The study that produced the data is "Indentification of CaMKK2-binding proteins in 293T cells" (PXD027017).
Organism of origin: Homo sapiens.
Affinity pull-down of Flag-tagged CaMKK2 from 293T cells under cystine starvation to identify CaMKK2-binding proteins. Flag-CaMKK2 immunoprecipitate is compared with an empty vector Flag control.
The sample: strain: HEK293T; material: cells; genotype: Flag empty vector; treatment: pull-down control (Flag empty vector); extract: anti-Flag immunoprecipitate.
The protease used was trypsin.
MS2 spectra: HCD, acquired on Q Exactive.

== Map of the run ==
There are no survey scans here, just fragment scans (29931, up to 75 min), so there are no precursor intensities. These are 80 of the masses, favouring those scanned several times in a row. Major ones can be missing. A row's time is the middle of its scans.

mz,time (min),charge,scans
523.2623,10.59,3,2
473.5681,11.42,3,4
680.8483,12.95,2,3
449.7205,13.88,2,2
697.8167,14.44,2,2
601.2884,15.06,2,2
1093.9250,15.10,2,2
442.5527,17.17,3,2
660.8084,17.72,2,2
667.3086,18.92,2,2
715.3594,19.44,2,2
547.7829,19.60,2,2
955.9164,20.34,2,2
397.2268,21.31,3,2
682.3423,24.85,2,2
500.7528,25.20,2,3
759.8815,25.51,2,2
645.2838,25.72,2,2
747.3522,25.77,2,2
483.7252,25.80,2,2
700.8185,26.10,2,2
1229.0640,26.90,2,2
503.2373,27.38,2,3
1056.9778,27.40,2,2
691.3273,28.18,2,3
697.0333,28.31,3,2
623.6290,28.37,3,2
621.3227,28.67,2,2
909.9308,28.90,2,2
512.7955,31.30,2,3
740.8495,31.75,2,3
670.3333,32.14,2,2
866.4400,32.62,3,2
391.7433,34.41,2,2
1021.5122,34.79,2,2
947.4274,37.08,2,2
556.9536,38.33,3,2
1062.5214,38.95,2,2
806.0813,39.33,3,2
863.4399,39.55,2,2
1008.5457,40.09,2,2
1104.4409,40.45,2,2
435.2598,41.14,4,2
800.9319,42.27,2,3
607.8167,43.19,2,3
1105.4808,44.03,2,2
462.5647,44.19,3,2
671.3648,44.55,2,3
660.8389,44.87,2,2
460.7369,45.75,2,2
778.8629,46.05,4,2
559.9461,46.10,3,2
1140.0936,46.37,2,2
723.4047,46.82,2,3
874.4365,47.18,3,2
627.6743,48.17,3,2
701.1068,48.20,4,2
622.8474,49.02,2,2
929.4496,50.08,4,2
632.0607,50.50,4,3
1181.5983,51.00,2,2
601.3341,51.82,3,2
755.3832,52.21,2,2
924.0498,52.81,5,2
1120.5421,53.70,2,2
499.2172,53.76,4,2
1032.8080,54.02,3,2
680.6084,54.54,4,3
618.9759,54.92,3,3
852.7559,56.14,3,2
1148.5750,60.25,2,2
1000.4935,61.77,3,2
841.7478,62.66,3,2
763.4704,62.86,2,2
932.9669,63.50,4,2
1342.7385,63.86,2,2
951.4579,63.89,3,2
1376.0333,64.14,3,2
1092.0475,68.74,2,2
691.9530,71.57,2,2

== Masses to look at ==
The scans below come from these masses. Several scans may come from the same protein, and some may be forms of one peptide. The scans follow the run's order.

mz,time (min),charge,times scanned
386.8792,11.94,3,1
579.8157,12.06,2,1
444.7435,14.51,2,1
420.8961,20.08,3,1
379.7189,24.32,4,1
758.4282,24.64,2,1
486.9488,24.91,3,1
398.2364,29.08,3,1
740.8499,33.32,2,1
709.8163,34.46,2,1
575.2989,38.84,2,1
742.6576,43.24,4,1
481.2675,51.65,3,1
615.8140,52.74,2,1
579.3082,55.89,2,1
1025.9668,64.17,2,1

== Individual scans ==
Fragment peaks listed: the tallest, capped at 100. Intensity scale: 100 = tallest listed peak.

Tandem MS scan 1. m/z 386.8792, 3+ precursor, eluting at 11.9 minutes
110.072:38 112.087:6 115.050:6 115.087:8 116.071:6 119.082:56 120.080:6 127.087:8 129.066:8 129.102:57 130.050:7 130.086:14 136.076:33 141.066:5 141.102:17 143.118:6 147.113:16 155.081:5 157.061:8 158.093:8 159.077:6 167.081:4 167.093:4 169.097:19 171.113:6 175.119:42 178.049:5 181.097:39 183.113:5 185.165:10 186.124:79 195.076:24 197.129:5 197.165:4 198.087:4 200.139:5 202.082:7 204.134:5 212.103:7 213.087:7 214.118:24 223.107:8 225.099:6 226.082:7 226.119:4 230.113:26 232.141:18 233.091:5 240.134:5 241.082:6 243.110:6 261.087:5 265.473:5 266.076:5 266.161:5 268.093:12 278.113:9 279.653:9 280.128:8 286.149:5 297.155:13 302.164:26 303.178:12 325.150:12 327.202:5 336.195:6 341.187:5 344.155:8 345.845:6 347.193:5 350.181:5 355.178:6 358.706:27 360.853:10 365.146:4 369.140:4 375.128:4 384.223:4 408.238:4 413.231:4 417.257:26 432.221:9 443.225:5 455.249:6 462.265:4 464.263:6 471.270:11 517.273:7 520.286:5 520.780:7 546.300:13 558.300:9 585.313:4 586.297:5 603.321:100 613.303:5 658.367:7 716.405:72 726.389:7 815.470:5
Peptide matches:
1. TQNVLGEK(cam)GR (fairly confident)
From: Small ribosomal subunit protein uS3 (RPS3, P23396)
What each peak is:
- imm(R-NH3), 112.087
- y1-NH3+, 158.093
- y1+, 175.119
- b2-H2O+, 212.103
- b2-NH3+, 213.087
- b2+, 230.113
- y2+, 232.141
- y5++, 302.164
- internal NVL, 327.202
- b3+, 344.155
- y6++, 358.706
- internal NVLG, 384.223
- y7++, 408.238
- y3+, 417.257
- b4+, 443.225
- y9-H2O++, 520.286
- y9-NH3++, 520.780
- y4+, 546.300
- y5-H2O+, 585.313
- y5-NH3+, 586.297
- y5+, 603.321
- y6+, 716.405
- y7+, 815.470

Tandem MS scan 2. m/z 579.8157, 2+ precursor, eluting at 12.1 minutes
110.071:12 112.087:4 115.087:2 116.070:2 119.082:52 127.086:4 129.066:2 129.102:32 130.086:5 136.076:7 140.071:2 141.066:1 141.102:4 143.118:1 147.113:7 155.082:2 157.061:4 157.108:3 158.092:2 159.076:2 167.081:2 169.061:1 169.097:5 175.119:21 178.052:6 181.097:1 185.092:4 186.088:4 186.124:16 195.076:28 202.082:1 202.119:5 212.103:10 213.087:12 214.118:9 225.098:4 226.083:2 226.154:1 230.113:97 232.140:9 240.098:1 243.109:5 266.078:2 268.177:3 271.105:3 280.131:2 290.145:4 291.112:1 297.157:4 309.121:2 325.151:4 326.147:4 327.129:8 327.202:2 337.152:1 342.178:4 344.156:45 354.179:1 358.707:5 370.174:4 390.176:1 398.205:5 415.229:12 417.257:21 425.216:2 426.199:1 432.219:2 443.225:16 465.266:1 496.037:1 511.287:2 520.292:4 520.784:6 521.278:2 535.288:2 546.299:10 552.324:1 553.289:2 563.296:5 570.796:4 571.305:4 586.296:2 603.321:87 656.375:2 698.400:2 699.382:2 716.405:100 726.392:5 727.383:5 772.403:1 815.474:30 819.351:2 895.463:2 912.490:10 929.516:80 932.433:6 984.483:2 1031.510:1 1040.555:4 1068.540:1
Same neutral mass as scan 1, at another charge and at about the same time. Shared peaks include that scan's y1+, y2+, y3+, y4+, y5+, y6+, y6++ and y7+.
Peptide matches:
1. TQNVLGEK(cam)GR (leaning)
From: Small ribosomal subunit protein uS3 (RPS3, P23396), if the peptide is right
What each peak is:
- imm(R-NH3), 112.087
- y1-H2O+, 157.108
- y1-NH3+, 158.092
- y1+, 175.119
- internal NV-CO, 186.124
- a2+, 202.119
- b2-H2O+, 212.103
- b2-NH3+, 213.087
- internal NV, 214.118
- b2+, 230.113
- y2+, 232.140
- internal QN, 243.109
- b3-H2O+, 326.147
- b3-NH3+, 327.129
- internal NVL, 327.202
- internal QNV, 342.178
- b3+, 344.156
- y6++, 358.707
- a4+, 415.229
- y3+, 417.257
- b4-H2O+, 425.216
- b4-NH3+, 426.199
- b4+, 443.225
- y8++, 465.266
- y4+, 546.299
- prec-NH3++, 571.305
- y5-NH3+, 586.296
- y5+, 603.321
- y6-H2O+, 698.400
- y6-NH3+, 699.382
- y6+, 716.405
- y7+, 815.474
- y8-NH3+, 912.490
- y8+, 929.516
- y9-NH3+, 1040.555

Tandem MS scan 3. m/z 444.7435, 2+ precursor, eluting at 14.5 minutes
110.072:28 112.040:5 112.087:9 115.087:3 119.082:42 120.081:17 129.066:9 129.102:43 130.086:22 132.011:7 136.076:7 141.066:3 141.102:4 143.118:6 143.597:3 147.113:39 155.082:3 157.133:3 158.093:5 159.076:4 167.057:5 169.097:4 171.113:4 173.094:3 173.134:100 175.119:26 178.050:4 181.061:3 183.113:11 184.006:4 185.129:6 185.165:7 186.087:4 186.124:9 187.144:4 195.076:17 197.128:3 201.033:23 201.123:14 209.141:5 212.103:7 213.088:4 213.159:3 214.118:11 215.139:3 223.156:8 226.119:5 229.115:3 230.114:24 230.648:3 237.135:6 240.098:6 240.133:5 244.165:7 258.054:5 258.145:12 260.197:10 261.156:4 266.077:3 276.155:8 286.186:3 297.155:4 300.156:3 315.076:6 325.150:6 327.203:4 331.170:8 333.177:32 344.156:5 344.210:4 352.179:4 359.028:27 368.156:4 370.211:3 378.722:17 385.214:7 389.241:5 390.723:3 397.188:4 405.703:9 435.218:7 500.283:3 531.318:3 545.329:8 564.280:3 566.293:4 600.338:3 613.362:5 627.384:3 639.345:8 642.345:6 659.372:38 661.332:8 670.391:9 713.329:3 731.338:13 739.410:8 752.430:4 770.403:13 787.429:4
Relative to scan 1, this peptide measures about 270.14 Da lighter. Recurring here: that scan's b2+ and b3+. Moved by the same mass: scan 1's y3+ to 147.113 (y1+ here), y4+ to 276.155 (y2+ here), y5+ to 333.177 (y3+ here), y7+ to 545.329 (y5+ here).
Peptide matches:
1. TQNVLGEK (confident)
From: Small ribosomal subunit protein uS3 (RPS3, P23396)
What each peak is:
- y1-H2O+, 129.102
- y1-NH3+, 130.086
- y1+, 147.113
- b2-H2O+, 212.103
- b2-NH3+, 213.088
- b2+, 230.114
- y2-H2O+, 258.145
- y2+, 276.155
- internal LGE, 300.156
- internal NVL, 327.203
- y3+, 333.177
- b3+, 344.156
- y7-H2O++, 385.214
- y5+, 545.329
- y6-NH3+, 642.345
- y6+, 659.372
- y7-NH3+, 770.403
- y7+, 787.429

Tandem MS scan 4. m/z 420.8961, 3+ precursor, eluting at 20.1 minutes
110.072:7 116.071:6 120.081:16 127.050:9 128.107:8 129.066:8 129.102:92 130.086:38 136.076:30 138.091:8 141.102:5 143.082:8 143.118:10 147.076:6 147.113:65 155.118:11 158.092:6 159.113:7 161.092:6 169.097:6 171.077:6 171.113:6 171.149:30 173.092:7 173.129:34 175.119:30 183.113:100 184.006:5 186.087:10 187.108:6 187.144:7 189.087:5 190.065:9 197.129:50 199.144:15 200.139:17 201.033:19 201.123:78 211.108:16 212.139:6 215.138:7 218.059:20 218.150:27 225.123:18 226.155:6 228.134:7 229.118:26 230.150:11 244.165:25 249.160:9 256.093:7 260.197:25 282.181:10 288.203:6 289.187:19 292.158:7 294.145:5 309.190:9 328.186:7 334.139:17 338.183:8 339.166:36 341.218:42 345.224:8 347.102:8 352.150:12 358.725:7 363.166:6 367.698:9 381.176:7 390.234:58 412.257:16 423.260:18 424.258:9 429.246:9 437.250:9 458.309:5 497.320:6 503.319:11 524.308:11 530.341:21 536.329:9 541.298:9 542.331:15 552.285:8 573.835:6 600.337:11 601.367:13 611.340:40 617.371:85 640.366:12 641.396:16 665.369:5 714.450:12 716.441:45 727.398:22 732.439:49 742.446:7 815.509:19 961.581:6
Peptide matches:
1. GC(cam)EVVVSGK(cam)LR (leaning)
From: Small ribosomal subunit protein uS3 (RPS3, P23396), if the peptide is right
What each peak is:
- y1-NH3+, 158.092
- y1+, 175.119
- a2+, 190.065
- b2+, 218.059
- y2+, 288.203
- y5++, 309.190
- b3+, 347.102
- y6++, 358.725
- y4+, 530.341
- y5+, 617.371
- y6+, 716.441
- y7+, 815.509

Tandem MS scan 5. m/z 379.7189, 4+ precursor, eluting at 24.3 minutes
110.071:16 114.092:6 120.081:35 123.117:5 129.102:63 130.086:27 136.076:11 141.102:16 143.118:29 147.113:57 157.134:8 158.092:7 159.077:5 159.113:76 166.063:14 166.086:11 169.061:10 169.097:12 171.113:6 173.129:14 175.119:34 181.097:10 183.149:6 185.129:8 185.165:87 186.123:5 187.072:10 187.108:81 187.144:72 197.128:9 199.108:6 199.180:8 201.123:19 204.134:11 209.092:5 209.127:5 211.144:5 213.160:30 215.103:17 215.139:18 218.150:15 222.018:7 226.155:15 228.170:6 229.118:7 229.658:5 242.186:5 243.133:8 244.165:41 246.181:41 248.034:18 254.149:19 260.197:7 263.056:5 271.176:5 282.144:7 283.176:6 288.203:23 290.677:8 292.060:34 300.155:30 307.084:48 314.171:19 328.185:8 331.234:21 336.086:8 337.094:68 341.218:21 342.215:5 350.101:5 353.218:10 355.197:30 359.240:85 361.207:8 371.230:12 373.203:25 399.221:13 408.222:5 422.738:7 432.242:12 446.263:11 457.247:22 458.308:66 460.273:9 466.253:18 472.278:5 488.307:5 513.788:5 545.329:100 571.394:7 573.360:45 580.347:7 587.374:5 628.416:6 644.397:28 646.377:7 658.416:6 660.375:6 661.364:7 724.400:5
Peptide matches:
1. (cam)-KPLPDHVSIVEPK (leaning)
From: Small ribosomal subunit protein uS3 (RPS3, P23396), if the peptide is right
What each peak is:
- imm(H), 110.071
- y1-H2O+, 129.102
- y1-NH3+, 130.086
- y1+, 147.113
- b1+, 186.123
- y3++, 187.108
- y2-H2O+, 226.155
- y2+, 244.165
- b2+, 283.176
- y6-NH3++, 328.185
- y3-H2O+, 355.197
- b7++, 422.738
- b8++, 466.253
- y4+, 472.278
- b9-H2O++, 513.788

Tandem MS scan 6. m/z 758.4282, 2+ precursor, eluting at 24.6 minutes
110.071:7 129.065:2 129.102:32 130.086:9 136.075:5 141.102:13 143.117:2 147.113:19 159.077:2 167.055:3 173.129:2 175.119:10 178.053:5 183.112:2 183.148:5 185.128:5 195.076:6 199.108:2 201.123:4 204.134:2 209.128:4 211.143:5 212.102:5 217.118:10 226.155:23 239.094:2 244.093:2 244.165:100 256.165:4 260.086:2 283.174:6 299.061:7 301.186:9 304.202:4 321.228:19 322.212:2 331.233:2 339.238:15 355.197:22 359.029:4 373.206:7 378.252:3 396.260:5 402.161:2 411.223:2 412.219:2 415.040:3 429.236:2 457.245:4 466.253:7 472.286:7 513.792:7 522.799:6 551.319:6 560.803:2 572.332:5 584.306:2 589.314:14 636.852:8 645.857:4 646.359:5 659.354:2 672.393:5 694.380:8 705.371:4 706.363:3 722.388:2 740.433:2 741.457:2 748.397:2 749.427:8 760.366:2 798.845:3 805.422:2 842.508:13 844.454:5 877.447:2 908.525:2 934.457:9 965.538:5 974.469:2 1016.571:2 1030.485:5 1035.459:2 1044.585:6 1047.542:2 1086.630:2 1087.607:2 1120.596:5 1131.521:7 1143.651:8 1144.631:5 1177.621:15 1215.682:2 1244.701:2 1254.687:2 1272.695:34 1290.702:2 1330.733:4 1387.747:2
Peptide matches:
1. KPLPDH(cam)VSIVEPK (leaning)
From: Small ribosomal subunit protein uS3 (RPS3, P23396), if the peptide is right
What each peak is:
- imm(H), 110.071
- y1-H2O+, 129.102
- y1-NH3+, 130.086
- y1+, 147.113
- internal SI-CO, 173.129
- internal SI-H2O, 183.112
- internal PL-CO, 183.148
- internal SI, 201.123
- b2-NH3+, 209.128
- internal PL, 211.143
- b2+, 226.155
- y2+, 244.165
- b3-H2O+, 321.228
- b3-NH3+, 322.212
- b3+, 339.238
- y3-H2O+, 355.197
- y3+, 373.206
- internal SIVE, 429.236
- b8-H2O++, 457.245
- b8++, 466.253
- b9-H2O++, 513.792
- b9++, 522.799
- b5+, 551.319
- b10++, 572.332
- y10++, 589.314
- b11++, 636.852
- y11++, 645.857
- y11++ iso1, 646.359
- y6+, 672.393
- y12++, 694.380
- prec-H2O++, 749.427
- y8+, 965.538
- b9+, 1044.585
- b10+, 1143.651
- y10+, 1177.621
- a11+, 1244.701
- b11-H2O+, 1254.687
- b11+, 1272.695
- y11+, 1290.702
- y12+, 1387.747

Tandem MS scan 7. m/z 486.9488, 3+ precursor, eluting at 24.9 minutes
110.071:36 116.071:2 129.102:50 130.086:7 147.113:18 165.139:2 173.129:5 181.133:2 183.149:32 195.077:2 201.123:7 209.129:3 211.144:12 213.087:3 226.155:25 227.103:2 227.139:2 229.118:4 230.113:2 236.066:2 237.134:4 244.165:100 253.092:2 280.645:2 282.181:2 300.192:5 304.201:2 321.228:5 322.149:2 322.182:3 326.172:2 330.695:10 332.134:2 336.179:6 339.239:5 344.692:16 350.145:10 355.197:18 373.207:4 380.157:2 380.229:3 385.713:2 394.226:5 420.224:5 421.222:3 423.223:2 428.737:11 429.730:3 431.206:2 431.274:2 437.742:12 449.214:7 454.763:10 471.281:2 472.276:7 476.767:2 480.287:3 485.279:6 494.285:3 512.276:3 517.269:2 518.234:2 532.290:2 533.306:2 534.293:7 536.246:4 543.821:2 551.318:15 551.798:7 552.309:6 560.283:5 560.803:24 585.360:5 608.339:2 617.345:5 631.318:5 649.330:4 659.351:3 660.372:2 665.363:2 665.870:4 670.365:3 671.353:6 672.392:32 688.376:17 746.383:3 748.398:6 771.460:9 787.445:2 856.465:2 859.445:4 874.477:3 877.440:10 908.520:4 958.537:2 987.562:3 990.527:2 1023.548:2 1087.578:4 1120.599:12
Peptide matches:
1. KPLPDHVSIVEPK (confident)
From: Small ribosomal subunit protein uS3 (RPS3, P23396)
What each peak is:
- imm(H), 110.071
- y1-H2O+, 129.102
- y1-NH3+, 130.086
- y1+, 147.113
- internal SI-CO, 173.129
- internal PL-CO, 183.149
- internal SI, 201.123
- b2-NH3+, 209.129
- internal PL, 211.144
- internal PD, 213.087
- b2+, 226.155
- internal EP, 227.103
- y2-NH3+, 227.139
- internal VE, 229.118
- internal HV, 237.134
- y2+, 244.165
- internal DH, 253.092
- internal VSI-H2O, 282.181
- internal VSI, 300.192
- b3-H2O+, 321.228
- internal LPD, 326.172
- b6-NH3++, 336.179
- b3+, 339.239
- b6++, 344.692
- internal PDH, 350.145
- y3-H2O+, 355.197
- y3+, 373.207
- b7-NH3++, 385.713
- b7++, 394.226
- internal PLPD, 423.223
- b8-H2O++, 428.737
- b8++, 437.742
- internal PDHV, 449.214
- y8++, 454.763
- y4+, 472.276
- b9-H2O++, 485.279
- b9++, 494.285
- y9++, 512.276
- b5-H2O+, 533.306
- b5-NH3+, 534.293
- internal PDHVS, 536.246
- b10++, 543.821
- b5+, 551.318
- y10-H2O++, 551.798
- internal PLPDH, 560.283
- y10++, 560.803
- y5+, 585.360
- b11++, 608.339
- y11++, 617.345
- internal PDHVSI, 649.330
- internal PLPDHV, 659.351
- y12++, 665.870
- b6-H2O+, 670.365
- b6-NH3+, 671.353
- y6+, 672.392
- b6+, 688.376
- y7+, 771.460
- b7+, 787.445
- b8-H2O+, 856.465
- b8+, 874.477
- y8+, 908.520
- b9+, 987.562
- y9+, 1023.548
- y10+, 1120.599

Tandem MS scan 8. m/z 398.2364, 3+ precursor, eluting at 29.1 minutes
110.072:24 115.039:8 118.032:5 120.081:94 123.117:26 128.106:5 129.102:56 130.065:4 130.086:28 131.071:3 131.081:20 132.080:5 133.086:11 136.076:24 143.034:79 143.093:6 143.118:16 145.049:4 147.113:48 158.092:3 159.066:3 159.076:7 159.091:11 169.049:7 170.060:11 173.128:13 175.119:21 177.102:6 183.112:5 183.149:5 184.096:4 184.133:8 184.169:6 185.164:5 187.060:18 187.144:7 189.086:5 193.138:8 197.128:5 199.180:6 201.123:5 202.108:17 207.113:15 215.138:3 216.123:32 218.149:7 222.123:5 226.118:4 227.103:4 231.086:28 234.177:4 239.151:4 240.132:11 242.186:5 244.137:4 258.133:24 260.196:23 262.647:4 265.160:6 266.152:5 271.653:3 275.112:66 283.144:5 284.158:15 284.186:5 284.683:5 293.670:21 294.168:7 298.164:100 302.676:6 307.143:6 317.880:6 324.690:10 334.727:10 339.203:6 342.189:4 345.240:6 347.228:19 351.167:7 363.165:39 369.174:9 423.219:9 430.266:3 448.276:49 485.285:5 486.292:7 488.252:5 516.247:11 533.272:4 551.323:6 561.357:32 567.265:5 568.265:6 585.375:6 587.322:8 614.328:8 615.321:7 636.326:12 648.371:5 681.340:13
Peptide matches:
1. QKEFVITSLK (confident)
From: Endoplasmic reticulum transmembrane helix translocase (ATP13A1, Q9HD20)
What each peak is:
- b2-H2O++, 120.081
- y1-H2O+, 129.102
- y1-NH3+, 130.086
- y1+, 147.113
- b2-H2O+, 239.151
- b2-NH3+, 240.132
- y2-H2O+, 242.186
- b4-H2O++, 258.133
- y2+, 260.196
- y3+, 347.228
- b3-NH3+, 369.174
- y4-H2O+, 430.266
- y4+, 448.276
- b4-NH3+, 516.247
- b4+, 533.272
- y5+, 561.357
- b5-H2O+, 614.328

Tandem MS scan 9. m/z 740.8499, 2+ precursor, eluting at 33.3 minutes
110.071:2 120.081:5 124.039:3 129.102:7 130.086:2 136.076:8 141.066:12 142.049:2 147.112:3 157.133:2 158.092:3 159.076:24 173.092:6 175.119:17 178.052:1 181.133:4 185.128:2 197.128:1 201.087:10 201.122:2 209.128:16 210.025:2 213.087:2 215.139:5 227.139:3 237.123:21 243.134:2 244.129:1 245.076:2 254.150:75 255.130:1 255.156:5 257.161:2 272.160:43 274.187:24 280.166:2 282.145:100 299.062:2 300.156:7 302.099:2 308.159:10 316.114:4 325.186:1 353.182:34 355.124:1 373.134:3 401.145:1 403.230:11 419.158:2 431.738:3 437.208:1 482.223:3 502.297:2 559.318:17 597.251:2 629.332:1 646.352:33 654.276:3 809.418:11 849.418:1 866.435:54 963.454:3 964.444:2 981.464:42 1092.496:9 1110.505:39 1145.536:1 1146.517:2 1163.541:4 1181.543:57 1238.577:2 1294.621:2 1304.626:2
Peptide matches:
1. E(cam)LAEDGYSGVEVR (leaning)
2. (cam)-ELAEDGYSGVEVR (doubtful)
From: Small ribosomal subunit protein uS3 (RPS3, P23396)
What each peak is, taking the likeliest candidate:
- imm(Y), 136.076
- internal LA-CO, 157.133
- y1-NH3+, 158.092
- a1+, 159.076
- internal AE-CO, 173.092
- y1+, 175.119
- internal LA, 185.128
- internal AE, 201.087
- internal SGV, 244.129
- internal ED, 245.076
- y2-NH3+, 257.161
- a2+, 272.160
- y2+, 274.187
- b2-H2O+, 282.145
- b2+, 300.156
- internal EDG, 302.099
- internal AED, 316.114
- b3-H2O+, 353.182
- internal AEDG, 373.134
- y3+, 403.230
- b4-H2O+, 482.223
- y4+, 502.297
- y5+, 559.318
- b5-H2O+, 597.251
- y6+, 646.352
- b6-H2O+, 654.276
- y7+, 809.418
- y8+, 866.435
- y9-H2O+, 963.454
- y9-NH3+, 964.444
- y9+, 981.464
- y10-H2O+, 1092.496
- y10+, 1110.505
- y11-H2O+, 1163.541
- y11+, 1181.543
- y12+, 1294.621

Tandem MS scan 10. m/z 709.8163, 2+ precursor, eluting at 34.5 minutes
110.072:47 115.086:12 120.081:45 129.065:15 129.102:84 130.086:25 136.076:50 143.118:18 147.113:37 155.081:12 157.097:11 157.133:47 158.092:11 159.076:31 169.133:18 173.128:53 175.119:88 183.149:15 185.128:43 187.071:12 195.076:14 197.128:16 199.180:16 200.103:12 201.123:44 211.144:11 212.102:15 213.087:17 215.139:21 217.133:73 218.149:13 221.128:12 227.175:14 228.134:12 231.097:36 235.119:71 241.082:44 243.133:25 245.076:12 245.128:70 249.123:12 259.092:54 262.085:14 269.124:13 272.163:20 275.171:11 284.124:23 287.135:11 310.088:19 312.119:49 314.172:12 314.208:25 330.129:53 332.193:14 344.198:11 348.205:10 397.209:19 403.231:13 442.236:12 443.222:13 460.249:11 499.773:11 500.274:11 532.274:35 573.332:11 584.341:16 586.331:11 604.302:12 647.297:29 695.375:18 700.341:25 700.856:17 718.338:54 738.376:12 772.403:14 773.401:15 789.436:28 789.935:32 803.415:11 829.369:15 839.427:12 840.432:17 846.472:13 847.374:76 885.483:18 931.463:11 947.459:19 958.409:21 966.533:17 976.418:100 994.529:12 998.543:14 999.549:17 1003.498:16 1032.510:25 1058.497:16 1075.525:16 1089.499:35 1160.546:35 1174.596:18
Peptide matches:
1. EEALEEADELDR (confident)
From: Nucleolar protein 12 (NOL12, Q9UGY1)
What each peak is:
- y1-NH3+, 158.092
- y1+, 175.119
- a2+, 231.097
- b2-H2O+, 241.082
- b2+, 259.092
- b3-H2O+, 312.119
- internal EAL, 314.172
- b3+, 330.129
- y3+, 403.231
- b4+, 443.222
- y4+, 532.274
- y5+, 647.297
- y6+, 718.338
- y7-H2O+, 829.369
- y7+, 847.374
- y8-H2O+, 958.409
- y8+, 976.418
- y9+, 1089.499
- y10+, 1160.546

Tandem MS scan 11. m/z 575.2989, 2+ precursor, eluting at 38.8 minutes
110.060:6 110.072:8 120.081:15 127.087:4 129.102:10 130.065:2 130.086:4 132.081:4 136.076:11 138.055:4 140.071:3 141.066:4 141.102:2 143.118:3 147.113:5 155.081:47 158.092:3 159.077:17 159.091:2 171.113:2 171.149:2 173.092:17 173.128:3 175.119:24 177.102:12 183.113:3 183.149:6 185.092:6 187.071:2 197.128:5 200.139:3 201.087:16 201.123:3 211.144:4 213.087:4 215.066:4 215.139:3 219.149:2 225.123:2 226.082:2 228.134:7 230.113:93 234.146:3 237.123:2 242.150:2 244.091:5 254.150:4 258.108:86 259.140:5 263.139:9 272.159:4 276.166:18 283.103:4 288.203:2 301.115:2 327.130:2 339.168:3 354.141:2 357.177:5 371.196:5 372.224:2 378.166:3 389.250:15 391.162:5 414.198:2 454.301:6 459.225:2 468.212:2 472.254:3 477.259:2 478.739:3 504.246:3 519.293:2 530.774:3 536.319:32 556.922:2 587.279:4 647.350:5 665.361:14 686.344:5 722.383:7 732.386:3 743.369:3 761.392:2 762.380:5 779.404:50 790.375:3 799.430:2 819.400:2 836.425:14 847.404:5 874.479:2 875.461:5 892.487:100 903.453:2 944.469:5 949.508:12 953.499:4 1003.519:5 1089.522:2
Peptide matches:
1. (cam)-AELNEFLTR (leaning)
From: Small ribosomal subunit protein uS3 (RPS3, P23396), if the peptide is right
What each peak is:
- imm(F), 120.081
- y1-NH3+, 158.092
- y1+, 175.119
- internal LT-H2O, 197.128
- internal LN-CO, 200.139
- internal LT, 215.139
- internal NE-H2O, 226.082
- internal LN, 228.134
- a2+, 230.113
- internal NE, 244.091
- b2+, 258.108
- y2-NH3+, 259.140
- y2+, 276.166
- internal ELN-H2O, 339.168
- internal ELN, 357.177
- b3+, 371.196
- y3-NH3+, 372.224
- y3+, 389.250
- internal NEF, 391.162
- b4-NH3+, 468.212
- internal LNEF, 504.246
- y4-NH3+, 519.293
- y4+, 536.319
- y5-H2O+, 647.350
- y5+, 665.361
- y6-H2O+, 761.392
- y6-NH3+, 762.380
- y6+, 779.404
- y7-H2O+, 874.479
- y7-NH3+, 875.461
- y7+, 892.487
- y8-H2O+, 1003.519

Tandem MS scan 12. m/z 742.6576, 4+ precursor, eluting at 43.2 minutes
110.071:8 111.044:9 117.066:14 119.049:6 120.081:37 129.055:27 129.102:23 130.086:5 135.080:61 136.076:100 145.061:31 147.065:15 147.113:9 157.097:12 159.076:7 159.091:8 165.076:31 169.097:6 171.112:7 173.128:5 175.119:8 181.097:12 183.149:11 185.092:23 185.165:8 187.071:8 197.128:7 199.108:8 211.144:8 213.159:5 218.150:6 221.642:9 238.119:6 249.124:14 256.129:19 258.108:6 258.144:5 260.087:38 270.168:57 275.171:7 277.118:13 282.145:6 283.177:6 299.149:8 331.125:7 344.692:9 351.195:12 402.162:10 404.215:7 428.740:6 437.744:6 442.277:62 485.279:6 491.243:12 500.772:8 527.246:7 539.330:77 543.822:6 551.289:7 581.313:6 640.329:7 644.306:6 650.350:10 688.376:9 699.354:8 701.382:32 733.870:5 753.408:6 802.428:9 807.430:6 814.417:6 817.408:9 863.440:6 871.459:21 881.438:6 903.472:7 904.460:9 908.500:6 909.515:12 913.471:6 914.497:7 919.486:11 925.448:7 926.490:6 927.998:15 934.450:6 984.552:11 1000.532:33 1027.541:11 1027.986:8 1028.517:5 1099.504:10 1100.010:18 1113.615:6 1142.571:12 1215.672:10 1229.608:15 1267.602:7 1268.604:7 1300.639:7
Peptide matches:
1. KPLPDHVSIVEPKD(cam)EILPTTPISEQK (doubtful)
2. KPLPDHVSIVEPK(cam)DEILPTTPISEQK (doubtful)
3. KPLPDHVSIVEPKDE(cam)ILPTTPISEQK (doubtful)
From: Small ribosomal subunit protein uS3 (RPS3, P23396), if the peptide is right
What each peak is, taking the likeliest candidate:
- imm(H), 110.071
- y1-H2O+, 129.102
- y1-NH3+, 130.086
- y1+, 147.113
- y2-NH3+, 258.144
- y2+, 275.171
- b6++, 344.692
- y6++, 351.195
- y3+, 404.215
- b8-H2O++, 428.740
- b8++, 437.744
- b9-H2O++, 485.279
- y4+, 491.243
- y9++, 500.772
- internal EPKD(cam), 527.246
- b10++, 543.822
- b15+++, 581.313
- internal PKD(cam)EI, 640.329
- b6+, 688.376
- y6+, 701.382
- y7+, 802.428
- b15++, 871.459
- y8+, 903.472
- b16-NH3++, 919.486
- b16++, 927.998
- b17++, 984.552
- y9+, 1000.532
- y10+, 1113.615
- b11+, 1215.672

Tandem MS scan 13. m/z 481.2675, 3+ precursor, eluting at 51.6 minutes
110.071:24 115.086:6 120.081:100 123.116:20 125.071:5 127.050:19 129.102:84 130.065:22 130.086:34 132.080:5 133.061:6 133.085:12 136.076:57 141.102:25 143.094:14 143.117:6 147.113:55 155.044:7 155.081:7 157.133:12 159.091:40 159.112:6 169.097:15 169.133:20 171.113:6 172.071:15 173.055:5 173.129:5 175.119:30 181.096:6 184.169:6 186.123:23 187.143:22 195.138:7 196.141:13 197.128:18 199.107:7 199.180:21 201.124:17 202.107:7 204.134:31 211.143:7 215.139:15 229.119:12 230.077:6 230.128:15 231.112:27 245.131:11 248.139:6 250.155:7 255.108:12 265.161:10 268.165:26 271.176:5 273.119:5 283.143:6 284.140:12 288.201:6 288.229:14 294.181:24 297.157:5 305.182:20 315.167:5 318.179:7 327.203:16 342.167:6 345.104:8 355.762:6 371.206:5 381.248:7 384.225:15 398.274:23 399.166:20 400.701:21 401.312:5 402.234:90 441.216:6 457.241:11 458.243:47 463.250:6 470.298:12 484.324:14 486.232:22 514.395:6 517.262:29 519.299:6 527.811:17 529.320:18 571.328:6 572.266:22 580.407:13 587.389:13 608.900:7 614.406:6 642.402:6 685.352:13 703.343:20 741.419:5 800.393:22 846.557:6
Peptide matches:
1. (cam)-VKIMLPWDPTGK (leaning)
2. VK(cam)IMLPWDPTGK (doubtful)
From: Small ribosomal subunit protein uS3 (RPS3, P23396), if the peptide is right
What each peak is, taking the likeliest candidate:
- a1+, 129.102
- y1-NH3+, 130.086
- y1+, 147.113
- imm(W), 159.091
- y2-H2O+, 186.123
- y2+, 204.134
- b4++, 265.161
- b2-NH3+, 268.165
- y3+, 305.182
- b3-NH3+, 381.248
- y4-H2O+, 384.225
- b3+, 398.274
- internal PWD, 399.166
- y7++, 400.701
- y4+, 402.234
- y8++, 457.241
- y5+, 517.262
- b4+, 529.320
- a5+, 614.406
- b5+, 642.402
- y6+, 703.343
- y7+, 800.393

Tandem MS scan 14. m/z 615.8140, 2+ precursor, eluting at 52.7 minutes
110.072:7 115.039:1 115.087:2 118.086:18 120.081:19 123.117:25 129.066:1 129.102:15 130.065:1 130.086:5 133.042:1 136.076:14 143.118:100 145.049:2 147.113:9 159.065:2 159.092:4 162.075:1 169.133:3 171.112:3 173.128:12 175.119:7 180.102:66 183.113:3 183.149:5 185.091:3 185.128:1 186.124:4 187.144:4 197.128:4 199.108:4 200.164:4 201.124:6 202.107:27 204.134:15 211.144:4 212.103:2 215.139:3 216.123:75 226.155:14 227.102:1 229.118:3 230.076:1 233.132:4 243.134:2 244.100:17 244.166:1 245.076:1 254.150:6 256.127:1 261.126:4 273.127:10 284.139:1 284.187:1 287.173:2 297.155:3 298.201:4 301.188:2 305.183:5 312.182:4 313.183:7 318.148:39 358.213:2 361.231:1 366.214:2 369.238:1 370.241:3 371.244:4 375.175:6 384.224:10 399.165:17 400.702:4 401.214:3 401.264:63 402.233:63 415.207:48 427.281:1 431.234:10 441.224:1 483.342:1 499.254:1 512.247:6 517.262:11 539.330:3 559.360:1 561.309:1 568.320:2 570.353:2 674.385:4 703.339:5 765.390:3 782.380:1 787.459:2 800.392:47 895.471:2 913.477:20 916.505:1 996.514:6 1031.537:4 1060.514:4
Peptide matches:
1. (cam)-IM(ox)LPWDPTGK (fairly confident)
From: Small ribosomal subunit protein uS3 (RPS3, P23396)
What each peak is:
- y1-H2O+, 129.102
- y1-NH3+, 130.086
- a1+, 143.118
- y1+, 147.113
- imm(W), 159.092
- b1+, 171.112
- y2-H2O+, 186.124
- y2+, 204.134
- b2-CH4SO+, 254.150
- internal PTG, 256.127
- y3-H2O+, 287.173
- y3+, 305.183
- b2+, 318.148
- y4-H2O+, 384.224
- internal PWD, 399.165
- y7++, 400.702
- y4+, 402.233
- b3+, 431.234
- y5-H2O+, 499.254
- internal LPWD, 512.247
- y5+, 517.262
- y6+, 703.339
- b6-CH4SO+, 765.390
- y7-H2O+, 782.380
- y7+, 800.392
- y8-H2O+, 895.471
- y8+, 913.477
- y9-CH4SO+, 996.514
- y9+, 1060.514

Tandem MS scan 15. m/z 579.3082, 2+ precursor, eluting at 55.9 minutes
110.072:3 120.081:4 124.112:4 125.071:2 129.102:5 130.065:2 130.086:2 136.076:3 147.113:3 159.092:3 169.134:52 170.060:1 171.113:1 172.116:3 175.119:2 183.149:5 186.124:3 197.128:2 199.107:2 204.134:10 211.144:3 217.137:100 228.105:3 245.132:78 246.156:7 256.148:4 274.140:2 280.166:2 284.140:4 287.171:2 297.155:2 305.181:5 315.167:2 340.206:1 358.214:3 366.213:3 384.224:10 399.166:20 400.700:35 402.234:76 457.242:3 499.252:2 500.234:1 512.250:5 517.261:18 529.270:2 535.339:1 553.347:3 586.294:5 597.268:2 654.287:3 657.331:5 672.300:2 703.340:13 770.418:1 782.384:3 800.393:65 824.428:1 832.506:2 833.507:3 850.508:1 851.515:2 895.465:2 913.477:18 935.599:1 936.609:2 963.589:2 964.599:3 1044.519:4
Against scan 14, this peptide measures about 73.01 Da lighter. Shared peaks include that scan's y2+, y3+, y4+, y5+, y6+, y7+, y7++ and y8+. Moved by the same mass: scan 14's b2+ to 245.132, b3+ to 358.214.
Peptide matches:
1. IMLPWDPTGK (confident)
From: Small ribosomal subunit protein uS3 (RPS3, P23396)
What each peak is:
- y1-H2O+, 129.102
- y1-NH3+, 130.086
- y1+, 147.113
- imm(W), 159.092
- internal PT-CO, 171.113
- internal LP-CO, 183.149
- y2-H2O+, 186.124
- internal PT, 199.107
- y2+, 204.134
- internal LP, 211.144
- a2+, 217.137
- b2+, 245.132
- internal PW, 284.140
- y3-H2O+, 287.171
- y3+, 305.181
- b3-H2O+, 340.206
- b3+, 358.214
- y4-H2O+, 384.224
- internal PWD, 399.166
- y7++, 400.700
- y4+, 402.234
- y8++, 457.242
- y5-H2O+, 499.252
- y5-NH3+, 500.234
- internal LPWD, 512.250
- y5+, 517.261
- internal PWDPT, 597.268
- internal PWDPTG, 654.287
- y6+, 703.340
- y7-H2O+, 782.384
- y7+, 800.393
- y8-H2O+, 895.465
- y8+, 913.477
- y9+, 1044.519
Further peaks fit a co-eluting peptide: RVPLSPLSLLAGPADAR [z=3] - y1+ 175.119, y2+ 246.156, y5+ 529.270, b5+ 553.347, y6+ 586.294, y7+ 657.331, y8+ 770.418, b8+ 850.508

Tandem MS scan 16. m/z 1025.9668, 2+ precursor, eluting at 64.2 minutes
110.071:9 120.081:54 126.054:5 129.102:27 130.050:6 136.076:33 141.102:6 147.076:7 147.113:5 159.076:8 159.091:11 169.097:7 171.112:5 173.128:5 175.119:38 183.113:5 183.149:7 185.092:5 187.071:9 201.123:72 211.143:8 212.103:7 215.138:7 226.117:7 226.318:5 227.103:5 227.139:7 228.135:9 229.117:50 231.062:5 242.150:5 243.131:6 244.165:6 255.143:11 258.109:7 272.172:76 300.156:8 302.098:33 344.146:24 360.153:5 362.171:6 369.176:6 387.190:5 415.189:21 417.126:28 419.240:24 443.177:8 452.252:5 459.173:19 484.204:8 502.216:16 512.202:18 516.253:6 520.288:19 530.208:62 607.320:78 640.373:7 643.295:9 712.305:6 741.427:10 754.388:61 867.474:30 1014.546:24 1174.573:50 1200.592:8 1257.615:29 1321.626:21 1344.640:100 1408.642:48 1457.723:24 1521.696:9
Peptide matches:
1. DLDDALSM(ox)C(cam)FLFSTFPR (confident)
From: Pescadillo homolog (PES1, O00541)
What each peak is:
- imm(F), 120.081
- internal DA-CO, 159.076
- y1+, 175.119
- internal DA, 187.071
- a2+, 201.123
- b2+, 229.117
- internal DD, 231.062
- y2-NH3+, 255.143
- y2+, 272.172
- internal DAL, 300.156
- internal DDA, 302.098
- b3+, 344.146
- internal DALS, 387.190
- y3+, 419.240
- b4+, 459.173
- a5+, 502.216
- b5-H2O+, 512.202
- y4+, 520.288
- b5+, 530.208
- y5+, 607.320
- b6+, 643.295
- y6+, 754.388
- y7+, 867.474
- y8+, 1014.546
- y9+, 1174.573
- y10-CH4SO+, 1257.615
- y11-CH4SO+, 1344.640
- y11+, 1408.642
- y12-CH4SO+, 1457.723

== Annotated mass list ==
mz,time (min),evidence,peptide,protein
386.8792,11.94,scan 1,TQNVLGEK(cam)GR,RPS3
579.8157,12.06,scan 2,TQNVLGEK(cam)GR (uncertain),"RPS3, if the peptide is right"
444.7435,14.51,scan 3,TQNVLGEK,RPS3
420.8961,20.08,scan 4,GC(cam)EVVVSGK(cam)LR (uncertain),"RPS3, if the peptide is right"
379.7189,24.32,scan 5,(cam)-KPLPDHVSIVEPK (uncertain),"RPS3, if the peptide is right"
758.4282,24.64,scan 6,KPLPDH(cam)VSIVEPK (uncertain),"RPS3, if the peptide is right"
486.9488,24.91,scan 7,KPLPDHVSIVEPK,RPS3
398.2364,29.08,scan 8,QKEFVITSLK,ATP13A1
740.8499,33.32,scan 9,E(cam)LAEDGYSGVEVR (site uncertain),RPS3
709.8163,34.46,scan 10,EEALEEADELDR,NOL12
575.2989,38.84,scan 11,(cam)-AELNEFLTR (uncertain),"RPS3, if the peptide is right"
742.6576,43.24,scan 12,KPLPDHVSIVEPKD(cam)EILPTTPISEQK (only a guess),"RPS3, if the peptide is right"
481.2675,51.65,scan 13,(cam)-VKIMLPWDPTGK (uncertain),"RPS3, if the peptide is right"
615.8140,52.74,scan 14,(cam)-IM(ox)LPWDPTGK,RPS3
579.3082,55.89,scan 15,IMLPWDPTGK,RPS3
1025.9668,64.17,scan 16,DLDDALSM(ox)C(cam)FLFSTFPR,PES1

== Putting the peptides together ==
- Scans 1, 3, 7, 9, 14 and 15: 5 peptides of Small ribosomal subunit protein uS3 (RPS3, P23396). These scans cover residues 28-40, 55-64, 188-197 and 202-214 of its 243 residues. Scans 2, 4, 5, 6, 11, 12 and 13 may belong here too.